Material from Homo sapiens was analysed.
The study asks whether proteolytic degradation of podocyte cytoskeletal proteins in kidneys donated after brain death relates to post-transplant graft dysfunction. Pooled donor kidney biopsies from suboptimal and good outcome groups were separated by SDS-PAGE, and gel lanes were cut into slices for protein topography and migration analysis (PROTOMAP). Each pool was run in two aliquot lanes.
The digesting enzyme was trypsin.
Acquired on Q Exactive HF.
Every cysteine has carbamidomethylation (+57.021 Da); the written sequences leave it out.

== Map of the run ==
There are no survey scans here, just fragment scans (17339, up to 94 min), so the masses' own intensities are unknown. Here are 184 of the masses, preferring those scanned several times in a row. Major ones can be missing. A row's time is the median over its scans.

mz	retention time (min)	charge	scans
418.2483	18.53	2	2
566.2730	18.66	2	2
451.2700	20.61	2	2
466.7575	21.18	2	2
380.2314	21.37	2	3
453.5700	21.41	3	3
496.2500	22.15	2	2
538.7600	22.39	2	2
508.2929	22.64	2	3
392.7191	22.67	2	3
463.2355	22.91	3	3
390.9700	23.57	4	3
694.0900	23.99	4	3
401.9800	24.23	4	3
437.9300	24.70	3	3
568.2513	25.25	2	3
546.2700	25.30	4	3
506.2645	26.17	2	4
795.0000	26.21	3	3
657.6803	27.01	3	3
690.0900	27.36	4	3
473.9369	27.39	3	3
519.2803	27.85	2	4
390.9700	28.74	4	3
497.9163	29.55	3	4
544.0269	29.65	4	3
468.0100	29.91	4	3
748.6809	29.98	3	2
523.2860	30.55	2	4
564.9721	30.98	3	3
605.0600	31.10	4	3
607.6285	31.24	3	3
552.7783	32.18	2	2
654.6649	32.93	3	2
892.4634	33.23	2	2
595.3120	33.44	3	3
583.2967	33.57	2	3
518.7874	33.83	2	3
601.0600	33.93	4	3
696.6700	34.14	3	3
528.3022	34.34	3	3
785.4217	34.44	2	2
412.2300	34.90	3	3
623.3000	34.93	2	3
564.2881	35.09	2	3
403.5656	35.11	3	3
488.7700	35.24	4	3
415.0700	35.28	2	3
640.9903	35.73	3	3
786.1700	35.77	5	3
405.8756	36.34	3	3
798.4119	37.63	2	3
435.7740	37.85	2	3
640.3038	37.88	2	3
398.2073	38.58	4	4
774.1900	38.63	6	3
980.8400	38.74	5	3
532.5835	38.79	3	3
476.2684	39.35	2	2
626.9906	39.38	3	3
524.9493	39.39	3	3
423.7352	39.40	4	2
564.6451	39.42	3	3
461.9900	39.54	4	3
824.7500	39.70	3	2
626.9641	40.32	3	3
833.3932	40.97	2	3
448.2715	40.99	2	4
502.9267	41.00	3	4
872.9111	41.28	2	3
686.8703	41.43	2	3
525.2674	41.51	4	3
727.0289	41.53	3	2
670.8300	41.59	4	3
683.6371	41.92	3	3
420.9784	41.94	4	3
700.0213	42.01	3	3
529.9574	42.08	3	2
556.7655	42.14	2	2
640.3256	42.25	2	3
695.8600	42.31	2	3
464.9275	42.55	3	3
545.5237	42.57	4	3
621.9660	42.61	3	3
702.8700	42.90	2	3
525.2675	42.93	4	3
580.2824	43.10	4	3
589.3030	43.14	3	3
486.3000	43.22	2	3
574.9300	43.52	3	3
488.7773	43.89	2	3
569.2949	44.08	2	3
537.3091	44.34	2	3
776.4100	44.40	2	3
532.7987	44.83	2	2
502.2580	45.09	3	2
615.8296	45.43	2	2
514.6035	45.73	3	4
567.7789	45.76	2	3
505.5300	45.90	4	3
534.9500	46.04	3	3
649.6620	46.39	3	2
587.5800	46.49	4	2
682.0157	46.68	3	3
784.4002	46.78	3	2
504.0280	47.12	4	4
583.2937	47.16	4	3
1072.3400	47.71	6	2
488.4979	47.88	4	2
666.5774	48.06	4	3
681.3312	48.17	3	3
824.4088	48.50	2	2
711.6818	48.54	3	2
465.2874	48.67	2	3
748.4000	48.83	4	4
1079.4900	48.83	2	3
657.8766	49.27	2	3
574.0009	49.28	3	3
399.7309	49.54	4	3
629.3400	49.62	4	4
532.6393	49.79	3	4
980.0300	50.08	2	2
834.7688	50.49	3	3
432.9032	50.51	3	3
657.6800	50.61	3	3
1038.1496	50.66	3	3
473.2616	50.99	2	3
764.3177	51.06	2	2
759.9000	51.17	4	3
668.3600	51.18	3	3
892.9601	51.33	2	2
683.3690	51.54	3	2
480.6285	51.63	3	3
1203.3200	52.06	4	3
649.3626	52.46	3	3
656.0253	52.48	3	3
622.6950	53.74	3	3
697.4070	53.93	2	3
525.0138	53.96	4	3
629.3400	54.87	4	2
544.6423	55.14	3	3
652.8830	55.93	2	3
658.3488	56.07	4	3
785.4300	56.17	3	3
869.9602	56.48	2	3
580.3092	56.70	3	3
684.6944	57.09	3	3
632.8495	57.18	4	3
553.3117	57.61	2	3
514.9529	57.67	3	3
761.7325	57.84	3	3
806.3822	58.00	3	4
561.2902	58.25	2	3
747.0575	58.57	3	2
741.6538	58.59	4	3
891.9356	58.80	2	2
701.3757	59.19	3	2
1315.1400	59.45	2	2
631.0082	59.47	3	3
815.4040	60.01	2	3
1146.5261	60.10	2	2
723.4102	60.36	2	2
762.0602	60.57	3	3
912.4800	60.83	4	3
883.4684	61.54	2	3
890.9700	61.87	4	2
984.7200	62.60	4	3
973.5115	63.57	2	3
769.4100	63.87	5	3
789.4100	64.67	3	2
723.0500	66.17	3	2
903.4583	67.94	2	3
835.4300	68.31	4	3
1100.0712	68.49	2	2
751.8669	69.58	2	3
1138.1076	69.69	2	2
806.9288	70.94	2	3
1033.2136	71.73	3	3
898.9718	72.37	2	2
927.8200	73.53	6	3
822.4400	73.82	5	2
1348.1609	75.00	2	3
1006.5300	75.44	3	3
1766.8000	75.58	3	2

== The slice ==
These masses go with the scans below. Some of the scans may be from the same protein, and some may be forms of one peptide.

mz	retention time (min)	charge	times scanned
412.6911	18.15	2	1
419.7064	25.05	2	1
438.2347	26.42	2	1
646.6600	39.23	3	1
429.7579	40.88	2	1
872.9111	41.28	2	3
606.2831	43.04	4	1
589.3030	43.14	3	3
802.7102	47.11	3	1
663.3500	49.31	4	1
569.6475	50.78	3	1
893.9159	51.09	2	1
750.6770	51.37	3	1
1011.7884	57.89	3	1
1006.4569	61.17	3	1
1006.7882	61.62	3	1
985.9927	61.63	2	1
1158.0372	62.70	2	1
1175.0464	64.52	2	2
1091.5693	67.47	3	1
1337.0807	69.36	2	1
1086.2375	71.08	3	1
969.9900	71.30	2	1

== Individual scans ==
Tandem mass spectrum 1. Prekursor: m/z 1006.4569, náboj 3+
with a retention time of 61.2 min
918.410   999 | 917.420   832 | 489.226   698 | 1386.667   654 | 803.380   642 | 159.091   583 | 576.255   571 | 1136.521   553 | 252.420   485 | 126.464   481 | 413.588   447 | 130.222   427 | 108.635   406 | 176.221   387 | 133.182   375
Assigned peaks: 489.226: y4, 576.255: y5, 803.380: y8, 917.420: y9, 1136.521: b20^2+, 159.091: immonium W
Candidates:
- SLKFDGM(+15.99)WIDMNEPSSFVNGAVSPGCR | 30%
- SLKFDGMWIDM(+15.99)NEPSSFVNGAVSPGCR | 30%
Positional isomers that this scan does not fully resolve.
From: Maltase-glucoamylase (MGAM, O43451), if the peptide is right

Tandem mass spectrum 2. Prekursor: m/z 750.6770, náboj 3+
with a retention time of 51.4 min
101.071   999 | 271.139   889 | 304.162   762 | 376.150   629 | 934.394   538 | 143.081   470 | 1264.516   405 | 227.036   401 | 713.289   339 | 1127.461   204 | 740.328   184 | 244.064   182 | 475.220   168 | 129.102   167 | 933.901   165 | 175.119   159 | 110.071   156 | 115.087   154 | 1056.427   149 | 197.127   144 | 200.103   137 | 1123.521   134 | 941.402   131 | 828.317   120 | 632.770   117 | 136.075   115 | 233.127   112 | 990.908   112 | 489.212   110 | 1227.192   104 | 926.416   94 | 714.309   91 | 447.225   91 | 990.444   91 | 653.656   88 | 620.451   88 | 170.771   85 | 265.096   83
Assigned peaks: 175.119: y1, 304.162: y2, 713.289: y5, 828.317: y6, 941.402: y7, 1056.427: y8, 1127.461: y9, 1264.516: y10, 632.770: y10^2+, 933.901: y15^2+, 990.444: y16^2+, 143.081: b2, 271.139: b3, 115.087: a2, 200.103: internal AQ, 376.150: internal PYD, 475.220: internal PYDV, 101.071: immonium Q, 110.071: immonium H, 136.075: immonium Y
Candidates:
- AAQLPYDVQHADIDYMDER | 99%
From: Maltase-glucoamylase (MGAM, O43451)

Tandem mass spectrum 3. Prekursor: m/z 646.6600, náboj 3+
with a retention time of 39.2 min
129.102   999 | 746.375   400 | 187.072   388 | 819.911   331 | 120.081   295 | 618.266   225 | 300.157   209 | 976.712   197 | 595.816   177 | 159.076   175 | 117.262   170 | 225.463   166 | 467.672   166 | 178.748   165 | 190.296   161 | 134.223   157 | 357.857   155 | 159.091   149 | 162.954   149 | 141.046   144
Assigned peaks: 595.816: y11^2+, 746.375: y13^2+, 819.911: y14^2+, 187.072: b2, 300.157: b3, 129.102: y1-H2O, 159.076: a2, 120.081: immonium F, 159.091: immonium W
Candidates:
- GELFWDDGQTKDTVAKK | 90%
From: Maltase-glucoamylase (MGAM, O43451)

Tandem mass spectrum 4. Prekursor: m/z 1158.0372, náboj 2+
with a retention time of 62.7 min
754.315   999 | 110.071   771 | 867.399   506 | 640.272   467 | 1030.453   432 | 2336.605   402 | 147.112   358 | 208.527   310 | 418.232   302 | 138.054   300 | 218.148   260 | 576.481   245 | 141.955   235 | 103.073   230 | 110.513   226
Assigned peaks: 147.112: y1, 218.148: y2, 418.232: y4, 640.272: b5, 754.315: b6, 867.399: b7, 1030.453: b8, 110.071: immonium H
Candidates:
- (-17.03)-QYDIHNLYGYSM(+15.99)AVATAEAAK | 90%
From: Maltase-glucoamylase (MGAM, O43451)

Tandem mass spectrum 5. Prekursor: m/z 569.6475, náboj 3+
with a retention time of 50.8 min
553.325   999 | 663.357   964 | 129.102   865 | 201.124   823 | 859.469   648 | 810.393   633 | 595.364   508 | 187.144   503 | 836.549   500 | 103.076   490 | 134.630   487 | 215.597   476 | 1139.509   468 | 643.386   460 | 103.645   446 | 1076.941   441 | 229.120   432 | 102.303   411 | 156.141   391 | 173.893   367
Assigned peaks: 595.364: y5, 836.549: y7, 553.325: y10^2+, 229.120: b2, 201.124: a2
Candidates:
- VEMELPGDKIGLHLR | 90%
From: Maltase-glucoamylase (MGAM, O43451)

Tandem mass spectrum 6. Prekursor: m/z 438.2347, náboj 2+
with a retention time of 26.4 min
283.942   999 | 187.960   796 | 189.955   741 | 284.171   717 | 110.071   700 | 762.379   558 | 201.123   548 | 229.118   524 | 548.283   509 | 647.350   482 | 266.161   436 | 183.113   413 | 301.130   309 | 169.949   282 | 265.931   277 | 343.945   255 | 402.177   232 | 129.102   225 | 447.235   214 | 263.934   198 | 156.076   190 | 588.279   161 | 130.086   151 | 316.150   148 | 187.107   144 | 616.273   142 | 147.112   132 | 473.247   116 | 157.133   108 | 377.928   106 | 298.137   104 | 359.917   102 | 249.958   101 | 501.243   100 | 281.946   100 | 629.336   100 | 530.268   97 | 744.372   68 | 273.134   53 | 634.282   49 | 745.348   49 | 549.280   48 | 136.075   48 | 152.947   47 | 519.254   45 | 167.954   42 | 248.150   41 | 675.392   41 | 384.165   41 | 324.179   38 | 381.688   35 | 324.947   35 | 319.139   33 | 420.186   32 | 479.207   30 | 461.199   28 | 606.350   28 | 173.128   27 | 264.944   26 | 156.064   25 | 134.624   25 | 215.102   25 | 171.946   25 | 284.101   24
Assigned peaks: 147.112: y1, 284.171: y2, 447.235: y3, 548.283: y4, 647.350: y5, 324.179: y5^2+, 762.379: y6, 381.688: y6^2+, 229.118: b2, 129.102: y1-H2O, 130.086: y1-NH3, 266.161: y2-H2O, 530.268: y4-H2O, 629.336: y5-H2O, 744.372: y6-H2O, 745.348: y6-NH3, 201.123: a2, 298.137: internal DVT-H2O, 316.150: internal DVT, 384.165: internal TYH-H2O, 402.177: internal TYH, 501.243: internal VTYH, 110.071: immonium H, 136.075: immonium Y
Candidates:
- LDVTYHK | 99%
From: Maltase-glucoamylase (MGAM, O43451)

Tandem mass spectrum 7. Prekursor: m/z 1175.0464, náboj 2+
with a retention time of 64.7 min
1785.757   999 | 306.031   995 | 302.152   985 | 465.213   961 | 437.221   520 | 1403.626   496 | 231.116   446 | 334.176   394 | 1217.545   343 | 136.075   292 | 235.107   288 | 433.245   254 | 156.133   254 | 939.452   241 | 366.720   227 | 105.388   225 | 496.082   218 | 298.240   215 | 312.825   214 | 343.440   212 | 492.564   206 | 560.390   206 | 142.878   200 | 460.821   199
Assigned peaks: 939.452: y8, 1217.545: y10, 1403.626: y11, 231.116: b2, 302.152: b3, 465.213: b4, 1785.757: b15-H2O, 437.221: a4, 235.107: internal AY, 334.176: internal AYV, 136.075: immonium Y
Candidates:
- VMAYVPDAVWYDYETGSQVR | 90%
From: Maltase-glucoamylase (MGAM, O43451)

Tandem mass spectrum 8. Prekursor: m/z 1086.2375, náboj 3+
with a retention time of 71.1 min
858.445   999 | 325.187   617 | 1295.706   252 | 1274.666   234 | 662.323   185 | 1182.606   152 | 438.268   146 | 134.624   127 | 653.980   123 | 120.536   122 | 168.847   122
Assigned peaks: 662.323: b5, 858.445: b7, 1182.606: b10, 1295.706: b11, 325.187: internal PLN, 438.268: internal PLNI
Candidates:
- NRYEVPVPLNIPSMPSSTPEGQLYDVLIK | 60%
From: Maltase-glucoamylase (MGAM, O43451), if the peptide is right

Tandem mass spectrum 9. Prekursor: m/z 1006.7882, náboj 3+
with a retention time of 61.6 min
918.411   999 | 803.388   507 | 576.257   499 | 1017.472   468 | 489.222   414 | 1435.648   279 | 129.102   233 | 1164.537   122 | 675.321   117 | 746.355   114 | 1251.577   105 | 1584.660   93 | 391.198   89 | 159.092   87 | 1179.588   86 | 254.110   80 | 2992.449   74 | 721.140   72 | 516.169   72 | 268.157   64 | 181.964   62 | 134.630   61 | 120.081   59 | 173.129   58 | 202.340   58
Assigned peaks: 489.222: y4, 576.257: y5, 675.321: y6, 746.355: y7, 803.388: y8, 918.411: y9, 1017.472: y10, 1164.537: y11, 1251.577: y12, 1435.648: y14, 173.129: a2, 391.198: internal KFD, 120.081: immonium F, 159.092: immonium W
Candidates:
- SLKFDGMWIDM(+15.99)NEPSSFVN(+0.98)GAVSPGCR | 45%
- SLKFDGM(+15.99)WIDMNEPSSFVN(+0.98)GAVSPGCR | 45%
Positional isomers that this scan does not fully resolve.
From: Maltase-glucoamylase (MGAM, O43451)

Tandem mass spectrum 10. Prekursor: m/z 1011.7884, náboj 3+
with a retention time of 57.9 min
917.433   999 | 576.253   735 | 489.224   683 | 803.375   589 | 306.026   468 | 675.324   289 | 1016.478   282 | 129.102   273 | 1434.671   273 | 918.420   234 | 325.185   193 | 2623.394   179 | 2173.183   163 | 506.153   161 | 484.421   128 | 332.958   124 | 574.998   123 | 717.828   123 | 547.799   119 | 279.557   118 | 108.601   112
Assigned peaks: 489.224: y4, 576.253: y5, 675.324: y6, 803.375: y8, 917.433: y9, 1016.478: y10, 1434.671: y14, 506.153: internal DM(+15.99)NE
Candidates:
- SLKFDGM(+15.99)WIDM(+15.99)NEPSSFVNGAVSPGCR | 90%
From: Maltase-glucoamylase (MGAM, O43451)

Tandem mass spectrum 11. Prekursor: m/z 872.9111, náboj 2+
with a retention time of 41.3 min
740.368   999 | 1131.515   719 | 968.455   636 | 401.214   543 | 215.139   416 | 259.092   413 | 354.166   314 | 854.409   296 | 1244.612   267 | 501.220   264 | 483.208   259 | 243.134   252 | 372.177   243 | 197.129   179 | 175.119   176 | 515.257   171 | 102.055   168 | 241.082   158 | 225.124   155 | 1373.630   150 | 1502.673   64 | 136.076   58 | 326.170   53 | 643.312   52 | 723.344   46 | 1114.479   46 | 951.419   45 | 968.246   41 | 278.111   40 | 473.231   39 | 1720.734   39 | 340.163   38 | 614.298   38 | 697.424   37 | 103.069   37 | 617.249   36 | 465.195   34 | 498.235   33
Assigned peaks: 175.119: y1, 401.214: y3, 515.257: y4, 643.312: y5, 740.368: y6, 854.409: y7, 968.455: y8, 1131.515: y9, 1244.612: y10, 1373.630: y11, 1502.673: y12, 243.134: b2, 372.177: b3, 501.220: b4, 614.298: b5, 498.235: y4-NH3, 723.344: y6-NH3, 951.419: y8-NH3, 1114.479: y9-NH3, 225.124: b2-H2O, 354.166: b3-H2O, 483.208: b4-H2O, 102.055: a1, 215.139: a2, 241.082: internal EE-H2O, 259.092: internal EE, 278.111: internal YN, 340.163: internal NPQ, 136.076: immonium Y
Candidates:
- EIEELYNNPQNPER | 99%
From: Maltase-glucoamylase (MGAM, O43451)

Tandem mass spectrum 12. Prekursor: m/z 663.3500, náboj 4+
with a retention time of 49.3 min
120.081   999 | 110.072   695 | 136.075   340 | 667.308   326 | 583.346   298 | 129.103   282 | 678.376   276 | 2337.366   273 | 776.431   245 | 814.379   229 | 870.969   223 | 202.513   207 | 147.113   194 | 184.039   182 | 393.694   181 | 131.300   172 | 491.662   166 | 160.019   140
Assigned peaks: 147.113: y1, 678.376: y11^2+, 776.431: y13^2+, 667.308: b7, 814.379: b8, 129.103: y1-H2O, 110.072: immonium H, 120.081: immonium F, 136.075: immonium Y
Candidates:
- SSVHANAFPSTPVNPLRLDVTYHK | 60%
From: Maltase-glucoamylase (MGAM, O43451), if the peptide is right

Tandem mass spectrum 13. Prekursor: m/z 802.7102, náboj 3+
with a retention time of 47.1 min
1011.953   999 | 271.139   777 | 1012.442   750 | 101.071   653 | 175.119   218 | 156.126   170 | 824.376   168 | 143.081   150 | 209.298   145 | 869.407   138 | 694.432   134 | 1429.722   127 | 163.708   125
Against scan 2, the neutral mass is about 156.10 Da heavier. The peaks in common include scan 2's b2, b3 and y1. Moved by the same mass, divided by the ion's charge: that scan's y5 to 869.407 (y6 here), y15^2+ to 1011.953 (y16^2+ here).
Assigned peaks: 175.119: y1, 869.407: y6, 824.376: y13^2+, 1011.953: y16^2+, 143.081: b2, 271.139: b3, 101.071: immonium Q
Candidates:
- AAQLPYDVQHADIDYMDERR | 90%
From: Maltase-glucoamylase (MGAM, O43451)

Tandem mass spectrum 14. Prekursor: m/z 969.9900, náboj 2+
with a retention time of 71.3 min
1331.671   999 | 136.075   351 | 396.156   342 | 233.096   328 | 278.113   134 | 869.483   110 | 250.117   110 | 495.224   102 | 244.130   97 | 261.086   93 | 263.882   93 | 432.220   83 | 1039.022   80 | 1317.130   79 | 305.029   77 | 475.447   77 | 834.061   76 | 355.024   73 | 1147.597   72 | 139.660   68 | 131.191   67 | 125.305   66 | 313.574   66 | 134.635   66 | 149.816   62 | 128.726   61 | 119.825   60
Assigned peaks: 869.483: y9, 1331.671: y13, 233.096: b2, 396.156: b3, 495.224: b4, 244.130: internal VGS, 136.075: immonium Y
Candidates:
- TMYVLPFSMGPVGSPLSR | 90%
From: Phosphoenolpyruvate carboxykinase [GTP], mitochondrial (PCK2, Q16822)

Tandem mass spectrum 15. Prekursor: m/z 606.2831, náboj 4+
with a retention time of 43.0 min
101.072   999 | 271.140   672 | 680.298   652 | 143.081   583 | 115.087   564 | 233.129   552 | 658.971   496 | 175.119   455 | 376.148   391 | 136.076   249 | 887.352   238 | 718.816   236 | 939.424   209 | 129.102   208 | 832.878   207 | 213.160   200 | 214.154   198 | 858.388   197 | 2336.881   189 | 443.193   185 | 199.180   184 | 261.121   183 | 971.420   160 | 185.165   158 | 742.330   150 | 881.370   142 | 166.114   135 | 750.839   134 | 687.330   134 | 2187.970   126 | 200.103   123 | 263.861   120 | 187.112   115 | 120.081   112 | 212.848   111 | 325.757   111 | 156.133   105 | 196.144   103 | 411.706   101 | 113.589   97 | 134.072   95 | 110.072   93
Against scan 13, this peptide measures about 15.99 Da heavier. Shared peaks include scan 13's b2, b3 and y1.
Assigned peaks: 175.119: y1, 166.114: y2^2+, 443.193: y6^2+, 718.816: y11^2+, 971.420: y15^2+, 680.298: y16^3+, 143.081: b2, 271.140: b3, 881.370: y14-NH3^2+, 939.424: y15-CH4SO^2+, 742.330: b7-NH3, 115.087: a2, 200.103: internal AQ, 233.129: internal PY-CO, 261.121: internal PY, 376.148: internal PYD, 101.072: immonium Q, 110.072: immonium H, 136.076: immonium Y
Candidates:
- AAQLPYDVQHADIDYM(+15.99)DERR | 90%
From: Maltase-glucoamylase (MGAM, O43451)

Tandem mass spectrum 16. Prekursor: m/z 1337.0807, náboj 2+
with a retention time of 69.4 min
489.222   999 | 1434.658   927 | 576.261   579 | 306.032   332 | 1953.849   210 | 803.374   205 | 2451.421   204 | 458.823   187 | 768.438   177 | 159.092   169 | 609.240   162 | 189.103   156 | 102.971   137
Against scan 10, this peptide measures about 360.20 Da lighter. Shared peaks include scan 10's y4, y5, y8 and y14.
Assigned peaks: 489.222: y4, 576.261: y5, 803.374: y8, 1434.658: y14, 159.092: immonium W
Candidates:
- FDGMWIDMNEPSSFVNGAVSPGCR | 60%
From: Maltase-glucoamylase (MGAM, O43451), if the peptide is right

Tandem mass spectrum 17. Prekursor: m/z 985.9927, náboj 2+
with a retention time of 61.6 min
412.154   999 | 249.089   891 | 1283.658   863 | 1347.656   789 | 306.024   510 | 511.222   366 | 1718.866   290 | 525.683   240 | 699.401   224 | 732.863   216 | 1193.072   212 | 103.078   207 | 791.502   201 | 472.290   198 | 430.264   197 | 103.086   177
Assigned peaks: 472.290: y4, 1347.656: y13, 249.089: b2, 412.154: b3, 511.222: b4
Candidates:
- TM(+15.99)YVLPFSM(+15.99)GPVGSPLSR | 90%
From: Phosphoenolpyruvate carboxykinase [GTP], mitochondrial (PCK2, Q16822)

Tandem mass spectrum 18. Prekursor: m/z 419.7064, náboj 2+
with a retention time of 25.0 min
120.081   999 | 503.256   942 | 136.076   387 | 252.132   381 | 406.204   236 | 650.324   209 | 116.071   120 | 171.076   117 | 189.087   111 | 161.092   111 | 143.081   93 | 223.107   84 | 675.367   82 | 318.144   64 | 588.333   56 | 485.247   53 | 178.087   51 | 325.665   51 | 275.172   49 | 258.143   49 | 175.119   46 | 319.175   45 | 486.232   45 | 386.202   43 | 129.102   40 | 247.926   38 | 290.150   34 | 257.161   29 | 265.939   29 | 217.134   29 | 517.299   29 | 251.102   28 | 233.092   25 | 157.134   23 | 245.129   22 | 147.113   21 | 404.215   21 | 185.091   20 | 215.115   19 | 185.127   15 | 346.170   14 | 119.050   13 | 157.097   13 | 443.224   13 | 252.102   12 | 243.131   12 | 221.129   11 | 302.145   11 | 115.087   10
Assigned peaks: 175.119: y1, 319.175: y3, 406.204: y4, 503.256: y5, 252.132: y5^2+, 650.324: y6, 325.665: y6^2+, 189.087: b2, 215.115: y2-NH3, 302.145: y3-NH3, 485.247: y5-H2O, 486.232: y5-NH3, 171.076: b2-H2O, 318.144: b3-H2O, 161.092: a2, 157.097: internal PS-CO, 185.091: internal PS, 217.134: internal FP-CO, 245.129: internal FP, 120.081: immonium F
Candidates:
- STFPSSGR | 99%
From: Maltase-glucoamylase (MGAM, O43451) (or a close relative)

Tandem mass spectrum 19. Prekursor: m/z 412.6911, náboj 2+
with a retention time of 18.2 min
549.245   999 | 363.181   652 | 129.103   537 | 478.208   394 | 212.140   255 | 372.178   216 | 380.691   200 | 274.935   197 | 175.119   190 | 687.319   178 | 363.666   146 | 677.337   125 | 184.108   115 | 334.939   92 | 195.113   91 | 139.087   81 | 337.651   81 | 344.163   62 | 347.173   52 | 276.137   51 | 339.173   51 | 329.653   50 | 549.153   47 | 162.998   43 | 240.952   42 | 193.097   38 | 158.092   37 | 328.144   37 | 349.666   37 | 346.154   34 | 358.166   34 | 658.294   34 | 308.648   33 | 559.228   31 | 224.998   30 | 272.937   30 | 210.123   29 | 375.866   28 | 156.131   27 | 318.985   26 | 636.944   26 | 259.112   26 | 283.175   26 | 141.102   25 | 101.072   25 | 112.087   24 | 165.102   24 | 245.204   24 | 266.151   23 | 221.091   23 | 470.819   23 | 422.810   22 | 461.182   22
Assigned peaks: 175.119: y1, 363.181: y3, 478.208: y4, 549.245: y5, 677.337: y6, 339.173: y6^2+, 276.137: b2, 347.173: b3, 158.092: y1-NH3, 346.154: y3-NH3, 461.182: y4-NH3, 212.140: b2-CH4SO, 259.112: b2-NH3, 283.175: b3-CH4SO, 380.691: prec-CH4SO^2+, 112.087: immonium R-NH3
Candidates:
- M(+15.99)KADGMR | 99%
From: Maltase-glucoamylase (MGAM, O43451)

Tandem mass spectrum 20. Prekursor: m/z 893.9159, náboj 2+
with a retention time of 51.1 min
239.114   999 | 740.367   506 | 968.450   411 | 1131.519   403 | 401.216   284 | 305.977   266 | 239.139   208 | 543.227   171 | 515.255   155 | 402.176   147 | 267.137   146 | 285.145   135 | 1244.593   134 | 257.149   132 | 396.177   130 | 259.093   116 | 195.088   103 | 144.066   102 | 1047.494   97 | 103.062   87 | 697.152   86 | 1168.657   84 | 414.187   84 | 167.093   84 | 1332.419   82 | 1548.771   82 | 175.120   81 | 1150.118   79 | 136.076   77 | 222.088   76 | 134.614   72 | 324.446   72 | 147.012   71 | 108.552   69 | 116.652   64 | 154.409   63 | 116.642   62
Compared with scan 11, the neutral mass is about 42.01 Da heavier. The peaks in common include scan 11's y1, y3, y4, y6, y8, y9 and y10. Moved by the same mass: scan 11's b2 to 285.145, b3 to 414.187, b4 to 543.227.
Assigned peaks: 175.120: y1, 401.216: y3, 515.255: y4, 740.367: y6, 968.450: y8, 1131.519: y9, 1244.593: y10, 285.145: b2, 414.187: b3, 543.227: b4, 267.137: b2-H2O, 396.177: b3-H2O, 144.066: a1, 257.149: a2, 259.093: internal EE, 136.076: immonium Y
Candidates:
- (+42.01)-EIEELYNNPQNPER | 70%
From: Maltase-glucoamylase (MGAM, O43451), if the peptide is right

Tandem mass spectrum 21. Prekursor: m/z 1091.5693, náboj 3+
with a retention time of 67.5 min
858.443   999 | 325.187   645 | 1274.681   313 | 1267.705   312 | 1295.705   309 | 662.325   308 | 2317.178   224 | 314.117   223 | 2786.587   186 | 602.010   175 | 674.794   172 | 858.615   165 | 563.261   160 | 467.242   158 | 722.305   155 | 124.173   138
Assigned peaks: 1274.681: y11, 563.261: b4, 662.325: b5, 858.443: b7, 1295.705: b11, 1267.705: a11, 325.187: internal PLN
Candidates:
- NRYEVPVPLNIPSM(+15.99)PSSTPEGQLYDVLIK | 60%
From: Maltase-glucoamylase (MGAM, O43451), if the peptide is right

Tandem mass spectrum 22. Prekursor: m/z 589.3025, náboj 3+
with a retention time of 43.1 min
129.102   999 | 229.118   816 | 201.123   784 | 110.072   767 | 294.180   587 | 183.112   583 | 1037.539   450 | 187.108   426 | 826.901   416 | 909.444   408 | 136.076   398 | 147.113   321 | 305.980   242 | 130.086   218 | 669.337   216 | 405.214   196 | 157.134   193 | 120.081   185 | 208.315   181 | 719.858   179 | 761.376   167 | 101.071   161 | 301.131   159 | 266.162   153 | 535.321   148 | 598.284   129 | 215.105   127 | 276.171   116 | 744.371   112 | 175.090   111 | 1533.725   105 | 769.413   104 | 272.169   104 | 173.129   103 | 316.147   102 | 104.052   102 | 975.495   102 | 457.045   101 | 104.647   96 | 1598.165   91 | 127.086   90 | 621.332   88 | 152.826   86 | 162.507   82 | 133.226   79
Compared with scan 6, this peptide measures about 890.43 Da heavier. Shared peaks include that scan's b2 and y1. Shifted by that mass, divided by the ion's charge: that scan's y6^2+ to 826.901 (y13^2+ here).
Assigned peaks: 147.113: y1, 294.180: y2, 535.321: y4, 909.444: y7, 1037.539: y8, 669.337: y10^2+, 719.858: y11^2+, 826.901: y13^2+, 229.118: b2, 129.102: y1-H2O, 130.086: y1-NH3, 276.171: y2-H2O, 405.214: y3-NH3, 201.123: a2, 301.131: internal YH, 316.147: internal DVT, 101.071: immonium Q, 104.052: immonium M, 110.072: immonium H, 120.081: immonium F, 136.076: immonium Y
Candidates:
- LDVTYHKNEMLQFK | 99%
From: Maltase-glucoamylase (MGAM, O43451)

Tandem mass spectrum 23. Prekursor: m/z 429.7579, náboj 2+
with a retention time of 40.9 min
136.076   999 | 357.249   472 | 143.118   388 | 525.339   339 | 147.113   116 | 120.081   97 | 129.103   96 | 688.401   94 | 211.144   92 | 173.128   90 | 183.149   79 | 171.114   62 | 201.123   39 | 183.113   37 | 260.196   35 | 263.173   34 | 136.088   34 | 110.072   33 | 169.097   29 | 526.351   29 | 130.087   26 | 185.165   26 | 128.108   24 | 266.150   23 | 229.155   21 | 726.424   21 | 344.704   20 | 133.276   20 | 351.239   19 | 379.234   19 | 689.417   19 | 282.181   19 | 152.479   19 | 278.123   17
Assigned peaks: 147.113: y1, 260.196: y2, 357.249: y3, 525.339: y5, 263.173: y5^2+, 688.401: y6, 344.704: y6^2+, 171.114: b2, 129.103: y1-H2O, 130.087: y1-NH3, 143.118: a2, 169.097: internal PA, 183.149: internal PL-CO, 211.144: internal PL, 266.150: internal PAP, 282.181: internal APL, 379.234: internal PAPL, 136.076: immonium Y
Candidates:
- GLYPAPLK | 99%
From: Trifunctional enzyme subunit alpha, mitochondrial (HADHA, P40939)

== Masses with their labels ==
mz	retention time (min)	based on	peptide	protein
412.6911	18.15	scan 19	M(+15.99)KADGMR	MGAM
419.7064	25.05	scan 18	STFPSSGR	MGAM (or a close relative)
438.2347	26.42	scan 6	LDVTYHK	MGAM
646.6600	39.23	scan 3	GELFWDDGQTKDTVAKK	MGAM
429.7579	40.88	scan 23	GLYPAPLK	HADHA
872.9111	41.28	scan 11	EIEELYNNPQNPER	MGAM
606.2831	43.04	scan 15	AAQLPYDVQHADIDYM(+15.99)DERR	MGAM
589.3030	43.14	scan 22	LDVTYHKNEMLQFK	MGAM
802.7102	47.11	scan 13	AAQLPYDVQHADIDYMDERR	MGAM
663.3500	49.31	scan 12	SSVHANAFPSTPVNPLRLDVTYHK (uncertain)	MGAM, if the peptide is right
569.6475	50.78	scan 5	VEMELPGDKIGLHLR	MGAM
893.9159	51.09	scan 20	(+42.01)-EIEELYNNPQNPER (uncertain)	MGAM, if the peptide is right
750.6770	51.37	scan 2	AAQLPYDVQHADIDYMDER	MGAM
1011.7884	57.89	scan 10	SLKFDGM(+15.99)WIDM(+15.99)NEPSSFVNGAVSPGCR	MGAM
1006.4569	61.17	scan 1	SLKFDGM(+15.99)WIDMNEPSSFVNGAVSPGCR (only a guess)	MGAM, if the peptide is right
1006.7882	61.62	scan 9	SLKFDGMWIDM(+15.99)NEPSSFVN(+0.98)GAVSPGCR (site uncertain)	MGAM
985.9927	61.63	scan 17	TM(+15.99)YVLPFSM(+15.99)GPVGSPLSR	PCK2
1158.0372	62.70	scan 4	(-17.03)-QYDIHNLYGYSM(+15.99)AVATAEAAK	MGAM
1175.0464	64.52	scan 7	VMAYVPDAVWYDYETGSQVR	MGAM
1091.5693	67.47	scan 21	NRYEVPVPLNIPSM(+15.99)PSSTPEGQLYDVLIK (uncertain)	MGAM, if the peptide is right
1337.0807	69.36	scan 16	FDGMWIDMNEPSSFVNGAVSPGCR (uncertain)	MGAM, if the peptide is right
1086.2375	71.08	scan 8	NRYEVPVPLNIPSMPSSTPEGQLYDVLIK (uncertain)	MGAM, if the peptide is right
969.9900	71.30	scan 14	TMYVLPFSMGPVGSPLSR	PCK2

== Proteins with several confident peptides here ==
- Scans 2, 3, 4, 5, 6, 7, 9, 10, 11, 13, 15, 18, 19 and 22: 12 peptides of Maltase-glucoamylase (MGAM, O43451). These scans cover residues 402-421, 579-599, 777-796, 802-816, 1040-1053, 1305-1311, 1397-1437, 1511-1518 and 1748-1764 of its 2753 residues. 1 of the peptides could also come from a close relative. Scans 1, 8, 12, 16, 20 and 21 may belong here too.